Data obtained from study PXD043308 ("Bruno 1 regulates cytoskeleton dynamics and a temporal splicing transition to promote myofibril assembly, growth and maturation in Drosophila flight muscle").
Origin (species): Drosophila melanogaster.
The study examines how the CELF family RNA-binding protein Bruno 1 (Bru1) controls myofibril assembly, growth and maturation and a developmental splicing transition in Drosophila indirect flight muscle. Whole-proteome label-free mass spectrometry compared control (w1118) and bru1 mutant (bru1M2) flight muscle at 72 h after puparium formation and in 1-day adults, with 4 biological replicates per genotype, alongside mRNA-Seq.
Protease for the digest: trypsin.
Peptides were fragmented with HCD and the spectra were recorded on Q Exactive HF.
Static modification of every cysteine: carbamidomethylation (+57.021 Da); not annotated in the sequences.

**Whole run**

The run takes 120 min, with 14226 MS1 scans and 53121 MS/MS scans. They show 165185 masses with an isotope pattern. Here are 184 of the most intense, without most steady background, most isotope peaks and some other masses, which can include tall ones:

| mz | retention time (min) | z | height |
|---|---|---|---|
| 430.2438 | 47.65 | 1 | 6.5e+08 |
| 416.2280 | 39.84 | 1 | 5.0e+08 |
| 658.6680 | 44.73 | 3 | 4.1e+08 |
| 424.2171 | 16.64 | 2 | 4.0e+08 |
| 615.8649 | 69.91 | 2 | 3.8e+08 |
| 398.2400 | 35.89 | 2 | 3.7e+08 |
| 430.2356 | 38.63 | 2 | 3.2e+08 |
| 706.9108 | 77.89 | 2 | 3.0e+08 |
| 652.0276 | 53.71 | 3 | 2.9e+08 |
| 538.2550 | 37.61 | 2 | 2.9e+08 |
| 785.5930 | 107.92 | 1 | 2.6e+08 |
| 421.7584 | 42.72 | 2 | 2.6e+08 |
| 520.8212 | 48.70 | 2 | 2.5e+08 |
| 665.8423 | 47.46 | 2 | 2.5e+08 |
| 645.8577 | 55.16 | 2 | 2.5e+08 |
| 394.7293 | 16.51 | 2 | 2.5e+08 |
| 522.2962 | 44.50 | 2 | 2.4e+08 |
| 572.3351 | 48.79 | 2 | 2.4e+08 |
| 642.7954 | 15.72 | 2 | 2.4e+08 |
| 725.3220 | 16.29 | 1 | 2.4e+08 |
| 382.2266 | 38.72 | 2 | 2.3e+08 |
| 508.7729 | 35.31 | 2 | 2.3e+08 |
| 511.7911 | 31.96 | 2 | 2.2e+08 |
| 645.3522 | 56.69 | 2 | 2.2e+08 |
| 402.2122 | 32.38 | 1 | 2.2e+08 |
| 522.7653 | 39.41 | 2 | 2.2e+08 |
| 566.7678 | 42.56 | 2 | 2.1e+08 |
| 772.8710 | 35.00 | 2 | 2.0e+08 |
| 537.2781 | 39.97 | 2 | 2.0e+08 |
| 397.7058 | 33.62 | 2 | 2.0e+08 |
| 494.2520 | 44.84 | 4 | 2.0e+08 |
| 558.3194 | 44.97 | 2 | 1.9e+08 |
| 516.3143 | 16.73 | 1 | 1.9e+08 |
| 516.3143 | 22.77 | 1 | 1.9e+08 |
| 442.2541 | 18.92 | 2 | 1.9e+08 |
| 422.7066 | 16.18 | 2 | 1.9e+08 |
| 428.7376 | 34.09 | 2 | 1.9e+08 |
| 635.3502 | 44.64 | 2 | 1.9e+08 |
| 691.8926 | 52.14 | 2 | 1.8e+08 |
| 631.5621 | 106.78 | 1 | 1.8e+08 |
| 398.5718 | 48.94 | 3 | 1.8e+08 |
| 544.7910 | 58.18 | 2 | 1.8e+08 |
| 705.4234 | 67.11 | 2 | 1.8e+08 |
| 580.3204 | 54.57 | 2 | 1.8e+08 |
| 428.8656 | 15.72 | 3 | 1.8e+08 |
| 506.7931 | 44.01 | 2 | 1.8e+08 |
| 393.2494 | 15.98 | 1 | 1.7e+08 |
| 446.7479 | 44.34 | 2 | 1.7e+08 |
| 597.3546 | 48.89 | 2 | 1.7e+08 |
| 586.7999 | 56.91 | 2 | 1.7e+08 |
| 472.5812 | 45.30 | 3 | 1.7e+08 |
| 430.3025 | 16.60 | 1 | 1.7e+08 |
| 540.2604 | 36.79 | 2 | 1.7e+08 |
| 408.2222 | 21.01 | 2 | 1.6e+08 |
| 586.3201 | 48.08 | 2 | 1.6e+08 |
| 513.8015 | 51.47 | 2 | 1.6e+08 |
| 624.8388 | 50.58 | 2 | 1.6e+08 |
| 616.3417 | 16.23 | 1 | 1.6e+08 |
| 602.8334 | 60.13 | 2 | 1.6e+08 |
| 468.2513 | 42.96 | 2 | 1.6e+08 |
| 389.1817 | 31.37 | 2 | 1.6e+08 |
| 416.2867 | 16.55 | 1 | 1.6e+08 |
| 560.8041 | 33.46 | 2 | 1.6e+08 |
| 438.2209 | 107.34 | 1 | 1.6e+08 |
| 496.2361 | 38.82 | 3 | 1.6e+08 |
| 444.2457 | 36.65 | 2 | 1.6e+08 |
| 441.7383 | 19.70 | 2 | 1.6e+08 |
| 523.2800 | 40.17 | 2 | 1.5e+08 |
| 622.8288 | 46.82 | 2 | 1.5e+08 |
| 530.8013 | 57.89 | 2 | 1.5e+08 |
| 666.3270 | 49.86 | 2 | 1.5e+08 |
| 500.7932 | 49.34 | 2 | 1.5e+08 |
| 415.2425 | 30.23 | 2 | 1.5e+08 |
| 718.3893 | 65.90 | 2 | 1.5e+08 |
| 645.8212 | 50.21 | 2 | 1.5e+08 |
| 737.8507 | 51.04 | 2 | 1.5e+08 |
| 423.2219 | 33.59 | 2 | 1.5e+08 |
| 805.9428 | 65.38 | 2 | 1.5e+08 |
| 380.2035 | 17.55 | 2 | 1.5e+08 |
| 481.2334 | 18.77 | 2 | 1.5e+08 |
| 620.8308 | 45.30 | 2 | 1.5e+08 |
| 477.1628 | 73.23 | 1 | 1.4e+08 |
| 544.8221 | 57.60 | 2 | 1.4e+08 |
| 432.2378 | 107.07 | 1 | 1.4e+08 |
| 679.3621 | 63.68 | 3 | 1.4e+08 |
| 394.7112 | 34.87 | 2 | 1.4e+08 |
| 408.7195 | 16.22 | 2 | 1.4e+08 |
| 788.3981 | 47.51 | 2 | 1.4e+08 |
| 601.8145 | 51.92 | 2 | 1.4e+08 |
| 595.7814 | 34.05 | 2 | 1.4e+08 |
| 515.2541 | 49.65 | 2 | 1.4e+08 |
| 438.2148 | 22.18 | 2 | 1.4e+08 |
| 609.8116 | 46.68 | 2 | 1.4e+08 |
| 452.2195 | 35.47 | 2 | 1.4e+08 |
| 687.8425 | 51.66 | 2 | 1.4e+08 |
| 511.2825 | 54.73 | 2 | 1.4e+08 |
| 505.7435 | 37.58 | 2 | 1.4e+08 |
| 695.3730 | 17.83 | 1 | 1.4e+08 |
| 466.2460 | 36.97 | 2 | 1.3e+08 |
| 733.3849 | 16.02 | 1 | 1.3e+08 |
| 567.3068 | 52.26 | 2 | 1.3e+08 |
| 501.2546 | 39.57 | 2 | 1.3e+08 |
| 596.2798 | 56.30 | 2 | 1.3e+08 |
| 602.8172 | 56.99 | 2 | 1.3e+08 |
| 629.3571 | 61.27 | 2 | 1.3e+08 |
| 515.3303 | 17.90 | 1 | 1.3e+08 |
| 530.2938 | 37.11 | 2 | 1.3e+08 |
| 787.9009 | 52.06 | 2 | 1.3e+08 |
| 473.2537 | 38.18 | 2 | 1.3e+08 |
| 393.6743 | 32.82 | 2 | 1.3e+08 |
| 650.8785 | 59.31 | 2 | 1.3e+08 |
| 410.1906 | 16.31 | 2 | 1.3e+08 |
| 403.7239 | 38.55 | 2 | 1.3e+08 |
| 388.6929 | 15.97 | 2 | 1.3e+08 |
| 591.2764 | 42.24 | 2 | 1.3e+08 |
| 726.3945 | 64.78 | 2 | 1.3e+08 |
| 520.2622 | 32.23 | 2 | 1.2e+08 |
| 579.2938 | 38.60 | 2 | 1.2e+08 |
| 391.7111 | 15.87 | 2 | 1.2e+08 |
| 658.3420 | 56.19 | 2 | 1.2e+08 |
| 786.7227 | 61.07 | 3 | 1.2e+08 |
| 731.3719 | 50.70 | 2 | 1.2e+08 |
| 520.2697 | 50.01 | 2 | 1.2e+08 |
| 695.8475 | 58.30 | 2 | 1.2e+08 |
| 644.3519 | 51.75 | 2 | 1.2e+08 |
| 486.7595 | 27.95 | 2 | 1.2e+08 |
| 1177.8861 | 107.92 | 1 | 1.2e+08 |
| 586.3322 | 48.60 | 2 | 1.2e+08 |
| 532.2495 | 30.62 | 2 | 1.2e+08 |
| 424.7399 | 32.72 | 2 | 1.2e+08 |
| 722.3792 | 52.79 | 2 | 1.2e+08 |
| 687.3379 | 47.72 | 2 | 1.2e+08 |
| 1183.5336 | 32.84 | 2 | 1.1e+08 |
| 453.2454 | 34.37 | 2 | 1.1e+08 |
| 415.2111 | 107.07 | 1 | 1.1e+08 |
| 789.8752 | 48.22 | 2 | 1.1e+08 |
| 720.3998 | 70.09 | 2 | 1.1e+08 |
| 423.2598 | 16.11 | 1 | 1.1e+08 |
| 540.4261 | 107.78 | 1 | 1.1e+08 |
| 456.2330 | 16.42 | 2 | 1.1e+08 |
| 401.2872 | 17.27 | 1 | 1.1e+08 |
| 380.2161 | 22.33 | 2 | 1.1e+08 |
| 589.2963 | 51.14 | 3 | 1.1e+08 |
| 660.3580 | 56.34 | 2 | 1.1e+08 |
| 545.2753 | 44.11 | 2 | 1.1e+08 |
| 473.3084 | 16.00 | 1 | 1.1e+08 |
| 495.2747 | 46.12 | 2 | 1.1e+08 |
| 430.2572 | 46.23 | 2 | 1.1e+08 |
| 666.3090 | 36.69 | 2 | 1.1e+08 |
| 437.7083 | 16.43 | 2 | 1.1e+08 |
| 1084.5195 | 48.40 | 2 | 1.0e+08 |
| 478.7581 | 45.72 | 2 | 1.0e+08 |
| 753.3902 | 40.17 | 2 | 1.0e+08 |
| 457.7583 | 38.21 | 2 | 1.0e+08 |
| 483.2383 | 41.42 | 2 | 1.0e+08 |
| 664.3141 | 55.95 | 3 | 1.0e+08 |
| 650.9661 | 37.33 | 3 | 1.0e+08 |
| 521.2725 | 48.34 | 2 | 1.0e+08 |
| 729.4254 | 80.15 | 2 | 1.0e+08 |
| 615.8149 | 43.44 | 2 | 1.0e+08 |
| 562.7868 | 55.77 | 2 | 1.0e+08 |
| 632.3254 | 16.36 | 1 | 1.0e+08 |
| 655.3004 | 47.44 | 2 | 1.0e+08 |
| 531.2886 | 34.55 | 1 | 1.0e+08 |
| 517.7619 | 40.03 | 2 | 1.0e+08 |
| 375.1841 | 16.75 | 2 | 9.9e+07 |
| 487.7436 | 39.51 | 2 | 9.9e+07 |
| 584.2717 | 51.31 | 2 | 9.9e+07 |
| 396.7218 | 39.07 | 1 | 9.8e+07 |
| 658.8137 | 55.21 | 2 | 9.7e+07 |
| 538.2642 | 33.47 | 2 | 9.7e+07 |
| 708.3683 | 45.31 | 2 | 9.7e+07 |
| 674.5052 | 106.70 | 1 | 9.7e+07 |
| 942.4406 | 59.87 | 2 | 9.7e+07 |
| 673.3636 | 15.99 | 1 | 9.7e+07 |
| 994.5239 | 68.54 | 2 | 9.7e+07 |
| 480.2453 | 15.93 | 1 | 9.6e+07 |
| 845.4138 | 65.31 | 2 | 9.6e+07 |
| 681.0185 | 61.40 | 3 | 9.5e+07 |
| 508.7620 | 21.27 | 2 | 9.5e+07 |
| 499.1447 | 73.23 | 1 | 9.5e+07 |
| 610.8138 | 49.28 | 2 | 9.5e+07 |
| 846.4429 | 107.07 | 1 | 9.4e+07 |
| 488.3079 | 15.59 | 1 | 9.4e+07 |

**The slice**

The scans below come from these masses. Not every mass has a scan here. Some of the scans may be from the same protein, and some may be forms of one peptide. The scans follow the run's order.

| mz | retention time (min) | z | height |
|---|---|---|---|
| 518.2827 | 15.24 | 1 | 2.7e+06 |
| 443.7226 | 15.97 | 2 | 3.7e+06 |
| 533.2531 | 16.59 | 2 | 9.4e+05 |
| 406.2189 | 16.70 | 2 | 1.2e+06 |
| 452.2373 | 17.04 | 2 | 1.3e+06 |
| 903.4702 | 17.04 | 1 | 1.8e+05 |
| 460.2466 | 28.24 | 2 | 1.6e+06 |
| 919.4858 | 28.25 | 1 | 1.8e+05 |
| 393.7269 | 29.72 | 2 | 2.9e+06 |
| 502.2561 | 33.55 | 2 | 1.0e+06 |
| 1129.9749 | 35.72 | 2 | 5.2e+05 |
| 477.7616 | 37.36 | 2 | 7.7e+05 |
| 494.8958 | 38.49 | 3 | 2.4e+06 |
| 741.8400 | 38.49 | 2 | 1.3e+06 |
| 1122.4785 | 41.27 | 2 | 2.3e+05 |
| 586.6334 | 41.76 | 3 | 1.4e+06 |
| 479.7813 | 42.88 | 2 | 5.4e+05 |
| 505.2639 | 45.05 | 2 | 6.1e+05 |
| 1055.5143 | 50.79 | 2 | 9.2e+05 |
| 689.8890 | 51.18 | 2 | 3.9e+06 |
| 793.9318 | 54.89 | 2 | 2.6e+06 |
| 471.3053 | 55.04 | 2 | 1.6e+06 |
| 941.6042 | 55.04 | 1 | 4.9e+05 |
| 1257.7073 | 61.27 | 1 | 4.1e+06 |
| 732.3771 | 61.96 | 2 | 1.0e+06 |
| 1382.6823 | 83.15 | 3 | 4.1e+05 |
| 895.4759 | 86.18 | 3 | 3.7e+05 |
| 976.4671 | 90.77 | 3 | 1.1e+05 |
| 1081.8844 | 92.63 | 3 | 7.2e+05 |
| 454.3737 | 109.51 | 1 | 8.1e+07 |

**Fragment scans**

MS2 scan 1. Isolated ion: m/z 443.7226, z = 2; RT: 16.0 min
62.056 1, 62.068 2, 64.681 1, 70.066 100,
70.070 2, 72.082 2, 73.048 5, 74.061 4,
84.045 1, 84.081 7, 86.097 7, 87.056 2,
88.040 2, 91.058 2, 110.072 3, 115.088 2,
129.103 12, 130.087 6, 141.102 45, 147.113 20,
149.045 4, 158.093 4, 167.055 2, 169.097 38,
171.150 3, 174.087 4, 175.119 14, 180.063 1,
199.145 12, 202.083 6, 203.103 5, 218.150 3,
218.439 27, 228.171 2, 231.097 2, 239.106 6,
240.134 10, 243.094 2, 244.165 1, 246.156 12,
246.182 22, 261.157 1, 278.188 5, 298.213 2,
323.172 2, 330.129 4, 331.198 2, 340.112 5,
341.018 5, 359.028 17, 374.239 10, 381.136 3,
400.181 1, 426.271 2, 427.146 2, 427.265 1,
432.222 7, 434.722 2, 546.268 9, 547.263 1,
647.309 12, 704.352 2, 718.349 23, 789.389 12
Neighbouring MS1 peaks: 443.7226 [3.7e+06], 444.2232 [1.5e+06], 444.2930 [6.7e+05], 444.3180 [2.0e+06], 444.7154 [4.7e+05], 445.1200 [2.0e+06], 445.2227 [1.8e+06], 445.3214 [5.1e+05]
What each peak is: 175.119 y1 +R; 246.156 y2 +A; 432.222 y4 +GE; 546.268 y5 +N; 647.309 y6 +T; 718.349 y7 +A; 789.389 y8 +A; 169.097 b2 +PA; 240.134 b3 +A; 158.093 y1-NH3; 323.172 b4-H2O; 141.102 a2; 434.722 p-H2O++; 70.066 Imm-P; 74.061 Imm-T; 84.045 Imm-E-H2O; 87.056 Imm-N
Plausible peptides:
1. PAATNGEAR - near certain
From: GEO05313p1 (Dmel\CG1943, Q9VI56)

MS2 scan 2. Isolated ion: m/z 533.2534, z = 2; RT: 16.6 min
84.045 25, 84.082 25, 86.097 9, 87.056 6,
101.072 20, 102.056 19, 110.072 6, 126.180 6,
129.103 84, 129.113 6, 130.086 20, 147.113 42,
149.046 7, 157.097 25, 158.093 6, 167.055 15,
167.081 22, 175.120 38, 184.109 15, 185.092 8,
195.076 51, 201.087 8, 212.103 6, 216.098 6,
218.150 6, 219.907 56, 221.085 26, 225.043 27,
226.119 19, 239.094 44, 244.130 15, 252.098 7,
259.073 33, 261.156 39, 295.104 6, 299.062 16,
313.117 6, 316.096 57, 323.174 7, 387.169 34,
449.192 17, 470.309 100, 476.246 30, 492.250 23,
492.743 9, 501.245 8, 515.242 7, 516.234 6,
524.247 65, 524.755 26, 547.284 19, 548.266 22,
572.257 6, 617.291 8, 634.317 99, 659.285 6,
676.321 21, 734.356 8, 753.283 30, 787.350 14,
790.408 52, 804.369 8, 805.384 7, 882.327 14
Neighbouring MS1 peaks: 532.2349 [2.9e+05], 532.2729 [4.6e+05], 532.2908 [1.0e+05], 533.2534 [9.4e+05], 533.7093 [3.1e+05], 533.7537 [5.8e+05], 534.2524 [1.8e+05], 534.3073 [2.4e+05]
What each peak is: 147.113 y1 +K; 261.156 y2 +N; 476.246 y4 +SQ; 547.284 y5 +A; 634.317 y6 +S; 790.408 y8 +GV; 129.103 y1-H2O; 130.086 y1-NH3; 244.130 y2-NH3; 617.291 y6-NH3; 212.103 b2-CH4SO; 259.073 b2-NH3; 316.096 b3-NH3; 659.285 b7-H2O; 101.072 a1; 524.247 p-H2O++; 84.045 Imm-Q-NH3; 84.082 Imm-K-NH3; 87.056 Imm-N
Plausible peptides:
1. QM(+15.99)GVSASQNK - near certain
From: Neuroglian (Nrg, P20241)

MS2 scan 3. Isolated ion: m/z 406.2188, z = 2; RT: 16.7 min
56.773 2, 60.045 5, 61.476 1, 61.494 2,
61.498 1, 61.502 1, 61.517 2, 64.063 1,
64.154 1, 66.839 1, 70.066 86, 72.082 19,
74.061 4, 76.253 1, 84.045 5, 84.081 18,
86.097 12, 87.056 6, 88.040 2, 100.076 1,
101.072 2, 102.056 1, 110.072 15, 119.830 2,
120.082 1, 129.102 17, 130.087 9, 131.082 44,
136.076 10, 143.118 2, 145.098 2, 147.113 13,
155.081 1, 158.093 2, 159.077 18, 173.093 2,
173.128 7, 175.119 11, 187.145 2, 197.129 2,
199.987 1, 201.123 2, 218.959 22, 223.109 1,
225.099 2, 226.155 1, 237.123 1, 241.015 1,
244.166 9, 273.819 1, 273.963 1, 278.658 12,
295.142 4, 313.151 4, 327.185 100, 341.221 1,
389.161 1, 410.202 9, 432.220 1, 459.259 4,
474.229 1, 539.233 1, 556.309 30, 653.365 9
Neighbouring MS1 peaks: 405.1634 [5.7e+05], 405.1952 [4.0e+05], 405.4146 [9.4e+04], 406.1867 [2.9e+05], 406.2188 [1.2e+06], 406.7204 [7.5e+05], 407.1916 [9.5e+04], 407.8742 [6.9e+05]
What each peak is: 147.113 y1 +K; 244.166 y2 +P; 459.259 y4 +SQ; 556.309 y5 +P; 278.658 y5++; 653.365 y6 +P; 327.185 y6++; 159.077 b2 +SA; 129.102 y1-H2O; 130.087 y1-NH3; 226.155 y2-H2O; 60.045 a1; 131.082 a2; 295.142 internal PSQ-H2O; 313.151 internal PSQ; 410.202 internal PPSQ; 70.066 Imm-P; 84.045 Imm-Q-NH3; 84.081 Imm-K-NH3; 101.072 Imm-Q
Plausible peptides:
1. SAPPSQPK - near certain
From: GEO05313p1 (Dmel\CG1943, Q9VI56)

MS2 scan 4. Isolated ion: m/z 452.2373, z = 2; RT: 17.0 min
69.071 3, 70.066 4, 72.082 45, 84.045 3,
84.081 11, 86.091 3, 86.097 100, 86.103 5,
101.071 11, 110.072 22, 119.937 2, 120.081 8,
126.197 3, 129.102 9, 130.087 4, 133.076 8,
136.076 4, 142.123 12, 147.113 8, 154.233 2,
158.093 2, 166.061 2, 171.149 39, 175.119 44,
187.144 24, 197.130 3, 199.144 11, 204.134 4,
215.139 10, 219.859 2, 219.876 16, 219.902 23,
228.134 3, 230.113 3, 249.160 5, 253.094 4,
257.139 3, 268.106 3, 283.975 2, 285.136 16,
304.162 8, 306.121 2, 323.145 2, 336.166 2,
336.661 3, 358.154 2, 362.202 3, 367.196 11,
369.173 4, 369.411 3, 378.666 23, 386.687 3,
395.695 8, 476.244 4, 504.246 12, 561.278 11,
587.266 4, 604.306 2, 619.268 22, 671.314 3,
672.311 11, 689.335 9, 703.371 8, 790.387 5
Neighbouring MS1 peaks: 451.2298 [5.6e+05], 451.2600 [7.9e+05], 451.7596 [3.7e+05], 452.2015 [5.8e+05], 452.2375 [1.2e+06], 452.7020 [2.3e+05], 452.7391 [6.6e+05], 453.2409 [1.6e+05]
What each peak is: 147.113 y1 +K; 204.134 y2 +G; 367.196 y3 +Y; 561.278 y5 +GH; 689.335 y6 +Q; 790.387 y7 +T; 395.695 y7++; 215.139 b2 +IT; 129.102 y1-H2O; 130.087 y1-NH3; 672.311 y6-NH3; 336.661 y6-NH3++; 386.687 y7-H2O++; 197.130 b2-H2O; 187.144 a2; 323.145 internal QGH; 358.154 internal GHY; 84.045 Imm-Q-NH3; 84.081 Imm-K-NH3; 86.097 Imm-L/I; 101.071 Imm-Q; 110.072 Imm-H; 136.076 Imm-Y
Plausible peptides:
1. ITQGHYGK - near certain
From: Neuroglian (Nrg, P20241)
Another precursor seems to contribute: VVVQNSQK/2 at m/z 451.26, with 199.144 b2; 362.202 y3; 476.244 y4; 604.306 y5; 703.371 y6

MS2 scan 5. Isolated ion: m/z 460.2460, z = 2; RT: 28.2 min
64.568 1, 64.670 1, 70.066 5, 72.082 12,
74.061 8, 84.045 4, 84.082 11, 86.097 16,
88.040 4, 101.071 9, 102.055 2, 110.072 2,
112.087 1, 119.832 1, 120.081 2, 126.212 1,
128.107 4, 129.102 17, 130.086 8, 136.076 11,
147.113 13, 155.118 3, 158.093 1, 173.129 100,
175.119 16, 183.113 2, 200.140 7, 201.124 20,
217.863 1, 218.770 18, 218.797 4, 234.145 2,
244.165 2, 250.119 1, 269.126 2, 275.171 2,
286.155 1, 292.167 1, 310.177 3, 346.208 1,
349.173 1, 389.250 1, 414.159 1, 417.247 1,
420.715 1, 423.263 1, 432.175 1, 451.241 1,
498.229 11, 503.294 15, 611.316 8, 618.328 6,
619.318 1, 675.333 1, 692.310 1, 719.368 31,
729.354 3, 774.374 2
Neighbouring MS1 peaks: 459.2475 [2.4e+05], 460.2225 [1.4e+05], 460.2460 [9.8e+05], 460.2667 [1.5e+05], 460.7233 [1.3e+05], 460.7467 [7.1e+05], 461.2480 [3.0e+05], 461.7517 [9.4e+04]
What each peak is: 175.119 y1 +R; 389.250 y3 +TI; 503.294 y4 +N; 719.368 y6 +TD; 201.124 b2 +TV; 158.093 y1-NH3; 183.113 b2-H2O; 74.061 a1; 173.129 a2; 451.241 p-H2O++; 432.175 internal TDNT; 72.082 Imm-V; 86.097 Imm-L/I; 88.040 Imm-D; 112.087 Imm-R-NH3
Plausible peptides:
1. TVTDNTIR - near certain
From: Neuroglian (Nrg, P20241)

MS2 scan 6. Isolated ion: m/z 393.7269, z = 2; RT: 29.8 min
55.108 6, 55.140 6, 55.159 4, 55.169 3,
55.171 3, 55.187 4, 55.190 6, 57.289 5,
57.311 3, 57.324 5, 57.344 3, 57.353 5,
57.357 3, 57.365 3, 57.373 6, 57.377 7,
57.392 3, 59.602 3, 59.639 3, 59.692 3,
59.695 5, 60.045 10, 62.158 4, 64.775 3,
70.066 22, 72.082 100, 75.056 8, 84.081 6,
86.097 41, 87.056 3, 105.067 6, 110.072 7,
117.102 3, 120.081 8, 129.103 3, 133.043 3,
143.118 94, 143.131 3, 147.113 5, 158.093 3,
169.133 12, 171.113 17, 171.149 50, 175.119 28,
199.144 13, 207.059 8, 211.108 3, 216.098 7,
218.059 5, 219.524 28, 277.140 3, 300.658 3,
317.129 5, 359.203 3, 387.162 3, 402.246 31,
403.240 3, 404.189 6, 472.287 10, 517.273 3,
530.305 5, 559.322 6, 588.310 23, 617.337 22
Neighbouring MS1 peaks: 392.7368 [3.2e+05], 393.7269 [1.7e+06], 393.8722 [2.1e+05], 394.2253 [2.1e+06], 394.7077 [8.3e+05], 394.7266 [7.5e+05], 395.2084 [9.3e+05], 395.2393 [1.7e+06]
What each peak is: 175.119 y1 +R; 404.189 y3 +ND; 517.273 y4 +I; 588.310 y5 +A; 199.144 b2 +VV; 158.093 y1-NH3; 387.162 y3-NH3; 171.149 a2; 72.082 Imm-V; 86.097 Imm-L/I; 87.056 Imm-N
Plausible peptides:
1. VVAINDR - very likely
From: Neuroglian (Nrg, P20241)

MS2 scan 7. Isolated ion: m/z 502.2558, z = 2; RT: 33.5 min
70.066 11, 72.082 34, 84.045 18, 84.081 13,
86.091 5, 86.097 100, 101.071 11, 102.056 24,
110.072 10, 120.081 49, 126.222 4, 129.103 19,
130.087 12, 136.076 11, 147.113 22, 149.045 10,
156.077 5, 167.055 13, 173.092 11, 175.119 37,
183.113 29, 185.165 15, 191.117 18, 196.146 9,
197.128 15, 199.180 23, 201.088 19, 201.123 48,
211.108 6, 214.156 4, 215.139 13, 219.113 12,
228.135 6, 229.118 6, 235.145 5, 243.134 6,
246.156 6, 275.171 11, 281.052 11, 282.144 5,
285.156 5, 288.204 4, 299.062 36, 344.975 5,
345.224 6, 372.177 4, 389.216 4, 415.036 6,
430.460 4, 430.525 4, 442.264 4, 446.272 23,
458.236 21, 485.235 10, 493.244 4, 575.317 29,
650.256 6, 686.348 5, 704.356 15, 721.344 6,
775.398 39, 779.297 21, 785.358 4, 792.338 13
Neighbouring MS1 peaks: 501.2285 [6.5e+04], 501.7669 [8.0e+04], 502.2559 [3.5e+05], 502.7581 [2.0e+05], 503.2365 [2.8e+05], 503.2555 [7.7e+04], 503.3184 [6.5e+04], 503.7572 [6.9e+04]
What each peak is: 175.119 y1 +R; 288.204 y2 +I; 345.224 y3 +G; 446.272 y4 +T; 575.317 y5 +E; 704.356 y6 +E; 775.398 y7 +A; 229.118 b2 +EV; 686.348 y6-H2O; 211.108 b2-H2O; 282.144 b3-H2O; 102.056 a1; 201.123 a2; 72.082 Imm-V; 84.045 Imm-E-H2O; 86.097 Imm-L/I
Plausible peptides:
1. EVAEETGIR - near certain
From: GH03273p (CG8128, Q961V9)

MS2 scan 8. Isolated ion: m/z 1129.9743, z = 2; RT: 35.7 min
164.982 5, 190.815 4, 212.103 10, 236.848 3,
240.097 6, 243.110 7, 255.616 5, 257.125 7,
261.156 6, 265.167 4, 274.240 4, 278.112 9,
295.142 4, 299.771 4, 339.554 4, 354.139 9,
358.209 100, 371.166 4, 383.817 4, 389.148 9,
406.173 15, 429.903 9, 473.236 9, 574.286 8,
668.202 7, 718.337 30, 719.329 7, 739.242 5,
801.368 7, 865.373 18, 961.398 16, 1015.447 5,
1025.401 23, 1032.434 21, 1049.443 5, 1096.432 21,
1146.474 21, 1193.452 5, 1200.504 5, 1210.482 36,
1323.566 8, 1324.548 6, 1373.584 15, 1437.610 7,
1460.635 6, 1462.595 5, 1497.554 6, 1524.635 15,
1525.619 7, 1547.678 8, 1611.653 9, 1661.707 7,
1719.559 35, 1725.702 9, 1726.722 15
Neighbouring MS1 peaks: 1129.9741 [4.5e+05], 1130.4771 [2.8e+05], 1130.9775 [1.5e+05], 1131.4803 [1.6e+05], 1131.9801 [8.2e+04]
What each peak is: 261.156 y2 +NK; 358.209 y3 +P; 473.236 y4 +D; 574.286 y5 +T; 718.337 y7 +GS; 865.373 y8 +M(+15.99); 1025.401 y9 +C; 1096.432 y10 +A; 1210.482 y11 +N; 1323.566 y12 +L; 1437.610 y13 +N; 1524.635 y14 +S; 1725.702 y16 +NS; 278.112 b2 +YN; 406.173 b3 +Q; 801.368 y8-CH4SO; 961.398 y9-CH4SO; 1193.452 y11-NH3; 1460.635 y14-CH4SO; 1547.678 y15-CH4SO; 1661.707 y16-CH4SO; 389.148 b3-NH3; 1032.434 b9-NH3; 1146.474 b10-NH3; 212.103 internal PN; 243.110 internal NQ; 257.125 internal QQ; 371.166 internal NQQ
Plausible peptides:
1. YNQQNSSNLNACM(+15.99)GSTDPNK - near certain
From: GEO05313p1 (Dmel\CG1943, Q9VI56)

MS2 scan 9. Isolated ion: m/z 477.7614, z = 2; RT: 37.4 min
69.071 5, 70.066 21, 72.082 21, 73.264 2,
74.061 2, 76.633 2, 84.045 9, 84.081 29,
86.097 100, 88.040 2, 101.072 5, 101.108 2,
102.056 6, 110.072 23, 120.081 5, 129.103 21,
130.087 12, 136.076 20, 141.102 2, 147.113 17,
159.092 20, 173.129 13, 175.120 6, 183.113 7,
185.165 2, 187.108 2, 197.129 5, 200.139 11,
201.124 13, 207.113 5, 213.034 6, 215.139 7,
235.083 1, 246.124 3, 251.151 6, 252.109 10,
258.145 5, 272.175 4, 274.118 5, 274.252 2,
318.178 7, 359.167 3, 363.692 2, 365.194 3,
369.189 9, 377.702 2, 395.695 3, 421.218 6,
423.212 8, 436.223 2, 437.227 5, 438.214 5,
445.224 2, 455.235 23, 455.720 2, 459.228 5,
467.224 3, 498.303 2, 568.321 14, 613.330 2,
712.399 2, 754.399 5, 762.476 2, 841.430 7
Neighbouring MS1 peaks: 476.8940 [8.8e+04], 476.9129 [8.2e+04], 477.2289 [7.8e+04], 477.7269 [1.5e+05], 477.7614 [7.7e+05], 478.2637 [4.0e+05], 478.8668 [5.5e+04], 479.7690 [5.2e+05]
What each peak is: 147.113 y1 +K; 318.178 y3 +NG; 455.235 y4 +H; 568.321 y5 +I; 754.399 y6 +W; 377.702 y6++; 841.430 y7 +S; 421.218 y7++; 201.124 b2 +IS; 129.103 y1-H2O; 130.087 y1-NH3; 187.108 y2-NH3; 437.227 y4-H2O; 438.214 y4-NH3; 183.113 b2-H2O; 369.189 b3-H2O; 173.129 a2; 246.124 internal SW-CO; 251.151 internal IH; 252.109 internal HN; 274.118 internal SW; 365.194 internal IHN; 84.081 Imm-K-NH3; 86.097 Imm-L/I; 101.108 Imm-K; 110.072 Imm-H; 159.092 Imm-W
Plausible peptides:
1. ISWIHNGK - near certain
From: Neuroglian (Nrg, P20241)

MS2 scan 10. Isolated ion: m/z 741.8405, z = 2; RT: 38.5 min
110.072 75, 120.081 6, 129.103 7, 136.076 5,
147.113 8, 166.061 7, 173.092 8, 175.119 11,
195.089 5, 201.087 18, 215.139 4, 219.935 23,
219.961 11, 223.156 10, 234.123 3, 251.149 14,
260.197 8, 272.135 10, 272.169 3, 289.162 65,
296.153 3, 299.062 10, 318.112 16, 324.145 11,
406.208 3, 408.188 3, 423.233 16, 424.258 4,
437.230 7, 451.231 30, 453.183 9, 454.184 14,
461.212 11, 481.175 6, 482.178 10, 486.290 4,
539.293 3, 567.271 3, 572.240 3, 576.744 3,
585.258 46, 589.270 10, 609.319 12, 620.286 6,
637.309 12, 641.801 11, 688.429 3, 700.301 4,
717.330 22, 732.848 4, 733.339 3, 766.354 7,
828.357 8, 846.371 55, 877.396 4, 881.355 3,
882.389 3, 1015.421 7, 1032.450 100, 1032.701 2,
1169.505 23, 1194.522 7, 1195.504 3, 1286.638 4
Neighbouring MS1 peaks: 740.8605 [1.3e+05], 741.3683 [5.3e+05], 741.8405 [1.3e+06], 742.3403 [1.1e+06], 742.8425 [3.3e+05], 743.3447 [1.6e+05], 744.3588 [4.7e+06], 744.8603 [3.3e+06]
What each peak is: 175.119 y1 +R; 289.162 y2 +N; 461.212 y4 +GD; 589.270 y5 +Q; 717.330 y6 +Q; 846.371 y7 +E; 1032.450 y8 +W; 1169.505 y9 +H; 585.258 y9++; 641.801 y10++ +I; 201.087 b2 +AE; 451.231 b4 +IH; 637.309 b5 +W; 766.354 b6 +E; 1194.522 b10; 272.135 y2-NH3; 572.240 y5-NH3; 700.301 y6-NH3; 828.357 y7-H2O; 1015.421 y8-NH3; 576.744 y9-NH3++; 173.092 a2; 423.233 a4; 609.319 a5; 223.156 internal IH-CO; 251.149 internal IH; 296.153 internal HW-CO; 324.145 internal HW; 437.230 internal IHW; 110.072 Imm-H
Plausible peptides:
1. AEIHWEQQGDNR - near certain
From: Neuroglian (Nrg, P20241)

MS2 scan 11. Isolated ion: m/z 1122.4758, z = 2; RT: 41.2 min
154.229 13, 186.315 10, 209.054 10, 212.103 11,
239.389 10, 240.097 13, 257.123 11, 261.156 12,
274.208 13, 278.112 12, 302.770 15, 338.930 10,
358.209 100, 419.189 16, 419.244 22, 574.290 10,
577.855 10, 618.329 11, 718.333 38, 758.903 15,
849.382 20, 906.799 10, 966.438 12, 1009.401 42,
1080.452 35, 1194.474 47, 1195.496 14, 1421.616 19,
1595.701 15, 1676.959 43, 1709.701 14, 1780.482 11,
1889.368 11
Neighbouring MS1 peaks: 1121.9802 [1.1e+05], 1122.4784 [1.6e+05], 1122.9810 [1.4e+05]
What each peak is: 261.156 y2 +NK; 358.209 y3 +P; 574.290 y5 +TD; 718.333 y7 +GS; 849.382 y8 +M; 1009.401 y9 +C; 1080.452 y10 +A; 1194.474 y11 +N; 1421.616 y13 +NL; 1595.701 y15 +SS; 1709.701 y16 +N; 278.112 b2 +YN; 212.103 internal PN; 257.123 internal QQ
Plausible peptides:
1. YNQQNSSNLNACMGSTDPNK picked at isotope +1 - very likely
From: GEO05313p1 (Dmel\CG1943, Q9VI56)

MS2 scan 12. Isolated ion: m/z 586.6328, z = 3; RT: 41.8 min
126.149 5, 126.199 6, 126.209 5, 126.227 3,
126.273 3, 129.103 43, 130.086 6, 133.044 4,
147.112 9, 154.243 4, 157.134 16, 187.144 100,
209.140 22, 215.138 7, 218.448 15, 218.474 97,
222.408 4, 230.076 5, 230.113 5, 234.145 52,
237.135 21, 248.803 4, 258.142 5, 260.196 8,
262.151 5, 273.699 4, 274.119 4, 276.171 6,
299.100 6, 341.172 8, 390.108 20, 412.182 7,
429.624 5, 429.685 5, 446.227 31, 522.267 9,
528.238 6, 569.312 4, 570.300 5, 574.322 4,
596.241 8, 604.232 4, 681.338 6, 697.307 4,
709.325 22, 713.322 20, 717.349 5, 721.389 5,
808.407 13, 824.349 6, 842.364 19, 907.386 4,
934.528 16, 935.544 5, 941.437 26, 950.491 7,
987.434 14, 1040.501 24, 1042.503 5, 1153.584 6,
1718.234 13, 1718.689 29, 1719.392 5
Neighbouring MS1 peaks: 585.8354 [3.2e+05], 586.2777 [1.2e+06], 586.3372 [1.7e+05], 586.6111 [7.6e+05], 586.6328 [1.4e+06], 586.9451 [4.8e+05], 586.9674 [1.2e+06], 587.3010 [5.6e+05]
What each peak is: 147.112 y1 +K; 234.145 y2 +S; 446.227 y4 +PD; 574.322 y5 +K; 721.389 y6 +F; 950.491 y8 +TQ; 596.241 b6; 709.325 b7 +L; 808.407 b8 +V; 129.103 y1-H2O; 130.086 y1-NH3
Plausible peptides:
1. GDTHNALVTQFKPDSK - near certain
From: Neuroglian (Nrg, P20241)
Another precursor seems to contribute: TIDNCIVVEGQHDEK/3 at m/z 586.28, with 215.138 b2; 528.238 y4; 713.322 y6; 842.364 y7; 941.437 y8; 1040.501 y9; 1153.584 y10

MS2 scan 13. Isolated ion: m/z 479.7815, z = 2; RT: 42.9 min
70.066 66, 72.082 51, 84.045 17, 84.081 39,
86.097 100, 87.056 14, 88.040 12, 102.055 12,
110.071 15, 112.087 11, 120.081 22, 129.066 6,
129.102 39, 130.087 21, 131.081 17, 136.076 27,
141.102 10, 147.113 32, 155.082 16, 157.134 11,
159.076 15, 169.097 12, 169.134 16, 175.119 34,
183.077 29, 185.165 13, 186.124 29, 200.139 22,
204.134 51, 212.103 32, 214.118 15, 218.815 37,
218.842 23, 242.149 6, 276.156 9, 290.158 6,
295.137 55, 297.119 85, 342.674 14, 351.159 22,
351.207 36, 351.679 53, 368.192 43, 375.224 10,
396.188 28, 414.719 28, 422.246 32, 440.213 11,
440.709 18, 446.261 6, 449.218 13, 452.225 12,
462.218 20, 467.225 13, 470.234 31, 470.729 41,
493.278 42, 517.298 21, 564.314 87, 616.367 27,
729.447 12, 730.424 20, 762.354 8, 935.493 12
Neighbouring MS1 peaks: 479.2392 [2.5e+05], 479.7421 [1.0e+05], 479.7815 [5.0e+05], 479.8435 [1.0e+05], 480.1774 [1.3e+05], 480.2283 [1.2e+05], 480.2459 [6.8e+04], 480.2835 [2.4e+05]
What each peak is: 147.113 y1 +K; 276.156 y2 +E; 375.224 y3 +V; 446.261 y4 +A; 517.298 y5 +A; 616.367 y6 +V; 729.447 y7 +L; 159.076 b2 +AS; 129.102 y1-H2O; 130.087 y1-NH3; 212.103 b3-H2O; 131.081 a2; 242.149 internal VAA; 72.082 Imm-V; 84.045 Imm-E-H2O; 84.081 Imm-K-NH3; 86.097 Imm-L/I; 102.055 Imm-E
Plausible peptides:
1. ASALVAAVEK - near certain
From: Catenin alpha (alpha-Cat, P35220)

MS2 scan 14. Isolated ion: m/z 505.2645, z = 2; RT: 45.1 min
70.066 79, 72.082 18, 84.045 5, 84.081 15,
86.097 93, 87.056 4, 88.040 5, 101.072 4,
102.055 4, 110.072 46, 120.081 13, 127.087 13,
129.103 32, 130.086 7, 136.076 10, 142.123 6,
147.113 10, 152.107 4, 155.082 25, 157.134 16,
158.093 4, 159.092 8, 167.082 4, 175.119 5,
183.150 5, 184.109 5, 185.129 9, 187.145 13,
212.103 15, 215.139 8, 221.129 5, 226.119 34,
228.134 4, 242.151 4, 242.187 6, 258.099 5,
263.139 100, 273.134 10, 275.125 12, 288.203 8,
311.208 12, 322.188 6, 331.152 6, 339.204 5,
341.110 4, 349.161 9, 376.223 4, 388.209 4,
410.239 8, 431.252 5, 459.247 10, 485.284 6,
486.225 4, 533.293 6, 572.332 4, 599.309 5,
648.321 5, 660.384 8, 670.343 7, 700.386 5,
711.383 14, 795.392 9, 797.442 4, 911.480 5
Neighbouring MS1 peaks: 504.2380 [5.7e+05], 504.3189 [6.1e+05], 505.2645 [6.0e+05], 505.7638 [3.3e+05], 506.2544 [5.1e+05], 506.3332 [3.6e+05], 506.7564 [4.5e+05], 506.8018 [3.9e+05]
What each peak is: 147.113 y1 +K; 533.293 y5; 648.321 y6 +D; 795.392 y7 +F; 215.139 b2 +LT; 129.103 y1-H2O; 130.086 y1-NH3; 187.145 a2; 72.082 Imm-V; 84.045 Imm-E-H2O; 84.081 Imm-K-NH3; 86.097 Imm-L/I; 88.040 Imm-D; 102.055 Imm-E; 120.081 Imm-F
Plausible peptides:
1. LTFDSEVAK - near certain
From: Catenin alpha (alpha-Cat, P35220)

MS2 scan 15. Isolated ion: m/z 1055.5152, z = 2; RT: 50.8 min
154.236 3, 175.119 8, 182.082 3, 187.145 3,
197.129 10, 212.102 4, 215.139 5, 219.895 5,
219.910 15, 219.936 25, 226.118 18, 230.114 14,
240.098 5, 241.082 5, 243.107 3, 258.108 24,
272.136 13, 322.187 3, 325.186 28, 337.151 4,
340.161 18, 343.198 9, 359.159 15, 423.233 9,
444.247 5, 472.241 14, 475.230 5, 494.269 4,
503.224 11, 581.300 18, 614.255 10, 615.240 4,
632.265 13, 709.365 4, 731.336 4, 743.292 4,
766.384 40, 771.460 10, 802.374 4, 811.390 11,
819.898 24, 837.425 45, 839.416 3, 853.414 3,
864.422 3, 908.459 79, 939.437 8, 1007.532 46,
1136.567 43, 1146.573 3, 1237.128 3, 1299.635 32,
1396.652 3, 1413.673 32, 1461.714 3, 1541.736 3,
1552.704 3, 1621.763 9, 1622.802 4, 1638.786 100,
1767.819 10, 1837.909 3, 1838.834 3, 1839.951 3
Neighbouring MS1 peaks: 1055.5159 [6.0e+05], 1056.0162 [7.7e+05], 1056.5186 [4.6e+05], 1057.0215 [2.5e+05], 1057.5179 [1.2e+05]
What each peak is: 175.119 y1 +R; 322.187 y2 +F; 423.233 y3 +T; 494.269 y4 +A; 581.300 y5 +S; 709.365 y6 +Q; 766.384 y7 +G; 837.425 y8 +A; 908.459 y9 +A; 1007.532 y10 +V; 1136.567 y11 +E; 1299.635 y12 +Y; 1413.673 y13 +N; 1541.736 y14 +Q; 1638.786 y15 +P; 819.898 y15++; 1767.819 y16 +E; 215.139 b2 +IT; 343.198 b3 +Q; 472.241 b4 +E; 811.390 b7 +PQN; 1396.652 y13-NH3; 1621.763 y15-NH3; 939.437 y17-H2O++; 197.129 b2-H2O; 325.186 b3-H2O; 187.145 a2; 444.247 a4; 212.102 internal TQ-H2O; 226.118 internal PQ; 230.114 internal TQ; 240.098 internal QE-H2O; 243.107 internal QN; 258.108 internal QE; 340.161 internal PQN; 359.159 internal TQE; 503.224 internal PQNY; 632.265 internal PQNYE; 731.336 internal PQNYEV
Plausible peptides:
1. ITQEPQNYEVAAGQSATFR - near certain
From: Neuroglian (Nrg, P20241)

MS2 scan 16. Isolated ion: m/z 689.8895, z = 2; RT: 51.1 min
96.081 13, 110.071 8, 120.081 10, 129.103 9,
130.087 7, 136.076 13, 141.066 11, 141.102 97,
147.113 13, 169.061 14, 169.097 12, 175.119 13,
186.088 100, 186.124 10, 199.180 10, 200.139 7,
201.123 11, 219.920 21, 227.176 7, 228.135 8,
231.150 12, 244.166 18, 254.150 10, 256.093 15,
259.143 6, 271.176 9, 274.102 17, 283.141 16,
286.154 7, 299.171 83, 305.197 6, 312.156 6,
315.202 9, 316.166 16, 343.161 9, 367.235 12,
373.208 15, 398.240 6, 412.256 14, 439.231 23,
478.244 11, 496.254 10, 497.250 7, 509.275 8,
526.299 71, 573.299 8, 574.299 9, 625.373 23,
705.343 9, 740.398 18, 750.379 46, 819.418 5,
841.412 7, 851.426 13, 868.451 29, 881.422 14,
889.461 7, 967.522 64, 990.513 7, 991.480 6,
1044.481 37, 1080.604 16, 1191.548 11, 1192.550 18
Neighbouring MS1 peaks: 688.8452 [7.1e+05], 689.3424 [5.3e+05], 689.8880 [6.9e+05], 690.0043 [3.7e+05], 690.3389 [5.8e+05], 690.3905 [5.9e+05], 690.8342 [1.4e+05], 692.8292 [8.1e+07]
What each peak is: 147.113 y1 +K; 244.166 y2 +P; 315.202 y3 +A; 526.299 y5 +PN; 625.373 y6 +V; 740.398 y7 +D; 868.451 y8 +Q; 967.522 y9 +V; 1080.604 y10 +I; 186.088 b2 +AN; 299.171 b3 +L; 412.256 b4 +I; 129.103 y1-H2O; 130.087 y1-NH3; 509.275 y5-NH3; 851.426 y8-NH3; 169.061 b2-NH3; 271.176 a3; 141.102 internal AP-CO; 169.097 internal AP; 199.180 internal LI-CO; 200.139 internal NL-CO; 227.176 internal LI; 228.135 internal NL; 283.141 internal PNA; 312.156 internal DVP; 343.161 internal VQD
Plausible peptides:
1. ANLIVQDVPNAPK - near certain
From: Neuroglian (Nrg, P20241)

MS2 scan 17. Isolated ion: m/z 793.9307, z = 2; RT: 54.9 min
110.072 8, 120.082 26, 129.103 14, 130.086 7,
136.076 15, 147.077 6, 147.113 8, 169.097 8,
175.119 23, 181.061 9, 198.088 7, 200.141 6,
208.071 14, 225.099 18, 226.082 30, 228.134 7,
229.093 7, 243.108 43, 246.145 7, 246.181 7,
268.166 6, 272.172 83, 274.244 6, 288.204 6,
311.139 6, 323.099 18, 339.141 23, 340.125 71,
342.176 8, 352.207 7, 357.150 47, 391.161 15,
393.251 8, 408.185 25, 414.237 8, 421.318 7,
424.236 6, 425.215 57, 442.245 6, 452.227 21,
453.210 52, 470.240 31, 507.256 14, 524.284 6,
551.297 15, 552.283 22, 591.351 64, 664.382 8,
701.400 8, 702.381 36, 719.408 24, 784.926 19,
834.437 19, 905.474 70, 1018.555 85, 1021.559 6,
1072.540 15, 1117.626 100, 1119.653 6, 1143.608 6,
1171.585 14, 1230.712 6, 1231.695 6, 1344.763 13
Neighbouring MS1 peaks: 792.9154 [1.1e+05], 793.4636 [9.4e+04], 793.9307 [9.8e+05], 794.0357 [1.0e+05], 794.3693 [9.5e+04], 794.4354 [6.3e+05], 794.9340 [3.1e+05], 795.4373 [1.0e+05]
What each peak is: 147.113 y1 +K; 246.181 y2 +V; 393.251 y3 +F; 591.351 y5 +PT; 719.408 y6 +Q; 834.437 y7 +D; 905.474 y8 +A; 1018.555 y9 +I; 1117.626 y10 +V; 1230.712 y11 +I; 1344.763 y12 +N; 243.108 b2 +QN; 357.150 b3 +N; 470.240 b4 +I; 129.103 y1-H2O; 130.086 y1-NH3; 701.400 y6-H2O; 702.381 y6-NH3; 225.099 b2-H2O; 226.082 b2-NH3; 339.141 b3-H2O; 340.125 b3-NH3; 452.227 b4-H2O; 453.210 b4-NH3; 551.297 b5-H2O; 552.283 b5-NH3; 664.382 b6-H2O; 442.245 a4; 784.926 p-H2O++; 200.141 internal NI-CO; 228.134 internal NI; 229.093 internal NN; 342.176 internal NNI; 120.082 Imm-F
Plausible peptides:
1. QNNIVIADQPTFVK - near certain
From: Neuroglian (Nrg, P20241)

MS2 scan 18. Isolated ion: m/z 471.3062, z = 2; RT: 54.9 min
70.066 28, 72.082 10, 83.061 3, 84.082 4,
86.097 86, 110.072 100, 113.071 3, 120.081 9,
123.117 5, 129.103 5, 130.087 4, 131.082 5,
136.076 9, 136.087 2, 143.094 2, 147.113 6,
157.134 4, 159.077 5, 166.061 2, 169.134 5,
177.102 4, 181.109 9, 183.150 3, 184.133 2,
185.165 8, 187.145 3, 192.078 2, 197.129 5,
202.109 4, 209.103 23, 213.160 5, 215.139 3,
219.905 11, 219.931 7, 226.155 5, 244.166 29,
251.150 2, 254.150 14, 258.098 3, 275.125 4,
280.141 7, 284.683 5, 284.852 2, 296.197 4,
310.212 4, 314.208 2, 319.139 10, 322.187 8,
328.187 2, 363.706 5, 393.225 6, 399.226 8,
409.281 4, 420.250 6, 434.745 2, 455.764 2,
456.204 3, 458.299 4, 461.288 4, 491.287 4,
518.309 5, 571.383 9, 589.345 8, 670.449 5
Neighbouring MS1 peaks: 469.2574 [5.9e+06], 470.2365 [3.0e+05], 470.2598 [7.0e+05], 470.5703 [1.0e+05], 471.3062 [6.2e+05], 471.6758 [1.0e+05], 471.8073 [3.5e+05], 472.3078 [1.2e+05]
What each peak is: 147.113 y1 +K; 244.166 y2 +P; 458.299 y4 +TI; 571.383 y5 +I; 670.449 y6 +V; 159.077 b2 +GT; 129.103 y1-H2O; 130.087 y1-NH3; 226.155 y2-H2O; 254.150 b3-H2O; 131.082 a2; 296.197 internal TLV-H2O; 314.208 internal TLV; 70.066 Imm-P; 72.082 Imm-V; 84.082 Imm-K-NH3; 86.097 Imm-L/I
Plausible peptides:
1. GTLVITIPK - near certain
From: Neuroglian (Nrg, P20241)

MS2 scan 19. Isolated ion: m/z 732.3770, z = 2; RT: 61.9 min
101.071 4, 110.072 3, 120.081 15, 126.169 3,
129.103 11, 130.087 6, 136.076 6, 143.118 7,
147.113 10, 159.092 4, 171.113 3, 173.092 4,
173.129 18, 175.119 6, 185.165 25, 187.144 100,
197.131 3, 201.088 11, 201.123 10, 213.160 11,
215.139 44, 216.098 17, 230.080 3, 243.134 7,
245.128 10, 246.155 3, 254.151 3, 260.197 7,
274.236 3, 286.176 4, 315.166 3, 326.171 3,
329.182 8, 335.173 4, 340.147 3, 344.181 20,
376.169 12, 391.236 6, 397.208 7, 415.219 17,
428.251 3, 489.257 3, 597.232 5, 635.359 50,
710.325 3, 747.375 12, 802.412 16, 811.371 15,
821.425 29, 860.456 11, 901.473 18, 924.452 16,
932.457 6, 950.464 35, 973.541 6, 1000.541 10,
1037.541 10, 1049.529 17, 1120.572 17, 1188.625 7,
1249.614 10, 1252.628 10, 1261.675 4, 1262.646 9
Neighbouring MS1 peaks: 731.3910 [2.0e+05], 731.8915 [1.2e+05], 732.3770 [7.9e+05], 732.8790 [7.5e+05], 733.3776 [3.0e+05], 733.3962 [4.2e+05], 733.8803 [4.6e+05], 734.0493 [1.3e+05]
What each peak is: 147.113 y1 +K; 260.197 y2 +L; 391.236 y3 +M; 635.359 y5 +PF; 821.425 y7 +GE; 950.464 y8 +E; 1049.529 y9 +V; 1120.572 y10 +A; 1249.614 y11 +E; 215.139 b2 +TL; 344.181 b3 +E; 415.219 b4 +A; 129.103 y1-H2O; 130.087 y1-NH3; 747.375 y6-NH3; 932.457 y8-H2O; 197.131 b2-H2O; 326.171 b3-H2O; 397.208 b4-H2O; 187.144 a2; 143.118 internal AV-CO; 171.113 internal AV; 173.092 internal EA-CO; 201.088 internal EA; 243.134 internal LE; 245.128 internal PF; 376.169 internal PFM; 489.257 internal PFML; 120.081 Imm-F
Plausible peptides:
1. TLEAVEGEPFMLK - near certain
From: Neuroglian (Nrg, P20241)

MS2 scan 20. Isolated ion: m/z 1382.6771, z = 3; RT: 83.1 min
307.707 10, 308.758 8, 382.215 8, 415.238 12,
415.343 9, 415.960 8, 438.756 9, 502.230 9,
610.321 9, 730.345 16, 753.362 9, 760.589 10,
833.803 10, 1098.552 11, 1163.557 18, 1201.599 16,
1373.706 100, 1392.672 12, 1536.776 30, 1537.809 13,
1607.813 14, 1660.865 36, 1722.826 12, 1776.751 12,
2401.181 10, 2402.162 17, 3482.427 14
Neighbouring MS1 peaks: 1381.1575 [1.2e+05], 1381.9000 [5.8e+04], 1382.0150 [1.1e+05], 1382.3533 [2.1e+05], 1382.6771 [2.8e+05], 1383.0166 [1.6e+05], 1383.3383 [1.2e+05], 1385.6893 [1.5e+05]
What each peak is: 1163.557 y10; 1373.706 y12 +PL; 1536.776 y13 +Y; 1607.813 y14 +A; 1722.826 y15 +D; 2402.162 y22; 1201.599 y22++; 1392.672 y26++; 753.362 b8-NH3
Plausible peptides:
1. FNGPPSAVIDFDTPEGVPSPVQ(+0.98)GLDAYPLGSSAFMLHWK picked at isotope +1 - toss-up
2. FN(+0.98)GPPSAVIDFDTPEGVPSPVQGLDAYPLGSSAFMLHWK picked at isotope +1 - long shot
From: Neuroglian (Nrg, P20241), if the peptide is right

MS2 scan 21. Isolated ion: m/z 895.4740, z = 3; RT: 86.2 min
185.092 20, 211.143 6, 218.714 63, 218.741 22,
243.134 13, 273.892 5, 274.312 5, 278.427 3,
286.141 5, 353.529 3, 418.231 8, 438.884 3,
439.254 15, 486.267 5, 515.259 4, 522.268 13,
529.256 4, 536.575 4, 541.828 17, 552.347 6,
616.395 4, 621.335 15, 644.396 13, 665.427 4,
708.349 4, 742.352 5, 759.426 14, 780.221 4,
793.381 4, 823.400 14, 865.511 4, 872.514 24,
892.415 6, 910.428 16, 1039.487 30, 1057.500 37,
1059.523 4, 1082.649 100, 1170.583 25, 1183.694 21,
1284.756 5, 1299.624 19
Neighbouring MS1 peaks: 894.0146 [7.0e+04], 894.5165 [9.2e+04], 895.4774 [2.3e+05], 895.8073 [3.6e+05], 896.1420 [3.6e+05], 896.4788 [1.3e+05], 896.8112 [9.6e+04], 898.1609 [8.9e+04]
What each peak is: 418.231 y4; 644.396 y6 +LI; 759.426 y7 +D; 872.514 y8 +L; 1082.649 y10 +PL; 541.828 y10++; 1183.694 y11 +T; 1284.756 y12 +T; 522.268 b5; 621.335 b6 +V; 823.400 b8 +SD; 910.428 b9 +S; 1057.500 b10 +F; 529.256 b10++; 1170.583 b11 +L; 1299.624 b12 +E; 892.415 b9-H2O; 1039.487 b10-H2O; 742.352 b14-H2O++; 211.143 internal PL; 243.134 internal LE; 439.254 internal PLLD; 665.427 internal PLLDLI
Plausible peptides:
1. AVVDHVSDSFLETTTPLLDLIEAAK - near certain
From: Catenin alpha (alpha-Cat, P35220)

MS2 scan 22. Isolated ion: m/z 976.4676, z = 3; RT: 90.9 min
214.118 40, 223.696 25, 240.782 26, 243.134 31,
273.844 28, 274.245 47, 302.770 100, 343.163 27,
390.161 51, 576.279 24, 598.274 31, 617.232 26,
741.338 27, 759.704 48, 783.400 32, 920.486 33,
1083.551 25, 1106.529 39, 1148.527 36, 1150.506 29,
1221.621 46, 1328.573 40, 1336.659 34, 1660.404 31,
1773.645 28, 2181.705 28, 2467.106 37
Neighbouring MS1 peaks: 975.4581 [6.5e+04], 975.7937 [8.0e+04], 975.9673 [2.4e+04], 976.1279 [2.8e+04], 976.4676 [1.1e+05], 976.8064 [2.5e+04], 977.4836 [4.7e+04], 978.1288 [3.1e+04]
What each peak is: none
Plausible peptides: unknown

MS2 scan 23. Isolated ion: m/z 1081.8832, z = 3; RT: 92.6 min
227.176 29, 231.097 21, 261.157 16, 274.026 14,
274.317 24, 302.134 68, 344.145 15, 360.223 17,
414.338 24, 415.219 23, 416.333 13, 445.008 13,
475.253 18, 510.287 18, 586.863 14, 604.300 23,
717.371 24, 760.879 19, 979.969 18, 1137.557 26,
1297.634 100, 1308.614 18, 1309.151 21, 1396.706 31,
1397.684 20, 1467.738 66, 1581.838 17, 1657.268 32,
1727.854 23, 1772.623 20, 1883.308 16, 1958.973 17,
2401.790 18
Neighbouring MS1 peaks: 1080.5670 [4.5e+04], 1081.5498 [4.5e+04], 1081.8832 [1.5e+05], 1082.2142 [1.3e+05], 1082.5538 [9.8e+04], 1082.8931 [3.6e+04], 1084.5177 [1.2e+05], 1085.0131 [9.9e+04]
What each peak is: 261.157 y2 +NK; 360.223 y3 +V; 475.253 y4 +D; 604.300 y5 +E; 717.371 y6 +L; 1297.634 y11; 1396.706 y12 +V; 1467.738 y13 +A; 1308.614 y23++; 227.176 b2 +IL; 510.287 b5-H2O; 231.097 internal TE; 302.134 internal TEA; 344.145 internal DDI; 415.219 internal LTEA
Plausible peptides:
1. ILTEAVDDITTIDDFLAVSENHILEDVNK picked at isotope +1 - very likely
From: Catenin alpha (alpha-Cat, P35220)

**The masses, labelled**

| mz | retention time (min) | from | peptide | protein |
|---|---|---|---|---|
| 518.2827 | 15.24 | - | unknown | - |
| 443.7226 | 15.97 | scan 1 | PAATNGEAR | GEO05313p1 (Q9VI56) |
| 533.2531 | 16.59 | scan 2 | QM(+15.99)GVSASQNK | Nrg |
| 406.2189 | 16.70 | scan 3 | SAPPSQPK | GEO05313p1 (Q9VI56) |
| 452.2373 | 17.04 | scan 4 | ITQGHYGK | Nrg |
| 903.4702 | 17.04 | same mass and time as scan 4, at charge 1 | ITQGHYGK | Nrg |
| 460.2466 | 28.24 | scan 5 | TVTDNTIR | Nrg |
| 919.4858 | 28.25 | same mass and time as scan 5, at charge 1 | TVTDNTIR | Nrg |
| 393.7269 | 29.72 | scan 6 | VVAINDR | Nrg |
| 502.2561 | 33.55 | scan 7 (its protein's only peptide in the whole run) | EVAEETGIR | GH03273p (Q961V9) (rests on one peptide) |
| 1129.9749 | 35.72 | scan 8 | YNQQNSSNLNACM(+15.99)GSTDPNK | GEO05313p1 (Q9VI56) |
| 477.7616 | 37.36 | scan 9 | ISWIHNGK | Nrg |
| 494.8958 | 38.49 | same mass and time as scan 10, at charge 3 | AEIHWEQQGDNR | Nrg |
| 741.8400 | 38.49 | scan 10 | AEIHWEQQGDNR | Nrg |
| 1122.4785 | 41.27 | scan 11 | YNQQNSSNLNACMGSTDPNK picked at isotope +1 | GEO05313p1 (Q9VI56) |
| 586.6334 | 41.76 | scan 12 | GDTHNALVTQFKPDSK | Nrg |
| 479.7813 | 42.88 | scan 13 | ASALVAAVEK | alpha-Cat |
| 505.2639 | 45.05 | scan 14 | LTFDSEVAK | alpha-Cat |
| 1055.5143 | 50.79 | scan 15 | ITQEPQNYEVAAGQSATFR | Nrg |
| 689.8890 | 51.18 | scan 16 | ANLIVQDVPNAPK | Nrg |
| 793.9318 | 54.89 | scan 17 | QNNIVIADQPTFVK | Nrg |
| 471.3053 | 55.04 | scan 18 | GTLVITIPK | Nrg |
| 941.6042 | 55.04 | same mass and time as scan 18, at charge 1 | GTLVITIPK | Nrg |
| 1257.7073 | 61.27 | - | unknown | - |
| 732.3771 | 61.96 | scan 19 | TLEAVEGEPFMLK | Nrg |
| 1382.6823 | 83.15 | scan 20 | FNGPPSAVIDFDTPEGVPSPVQ(+0.98)GLDAYPLGSSAFMLHWK picked at isotope +1 (uncertain) | Nrg, if the peptide is right |
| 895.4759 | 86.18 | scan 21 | AVVDHVSDSFLETTTPLLDLIEAAK | alpha-Cat |
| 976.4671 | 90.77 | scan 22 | unknown | - |
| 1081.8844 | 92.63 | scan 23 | ILTEAVDDITTIDDFLAVSENHILEDVNK picked at isotope +1 | alpha-Cat |
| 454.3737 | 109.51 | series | probably an ethoxylated polymer, in a series 44.026 Da apart in neutral mass | - |

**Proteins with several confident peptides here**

- Scans 1, 3, 8 and 11: 3 peptides of GEO05313p1 (Dmel\CG1943, Q9VI56). These scans cover residues 46-65, 83-90 and 96-104 of its 118 residues.
- Scans 2, 4, 5, 6, 9, 10, 12, 15, 16, 17, 18 and 19: 12 peptides of Neuroglian (Nrg, P20241). These scans cover residues 94-102, 142-154, 234-243, 293-300, 370-377, 389-396, 523-541, 607-619, 630-641, 772-785, 790-796 and 873-888 of its 1302 residues. Scan 20 may belong here too.
- Scans 13, 14, 21 and 23: 4 peptides of Catenin alpha (alpha-Cat, P35220). These scans cover residues 63-72, 388-412, 500-528 and 709-717 of its 917 residues.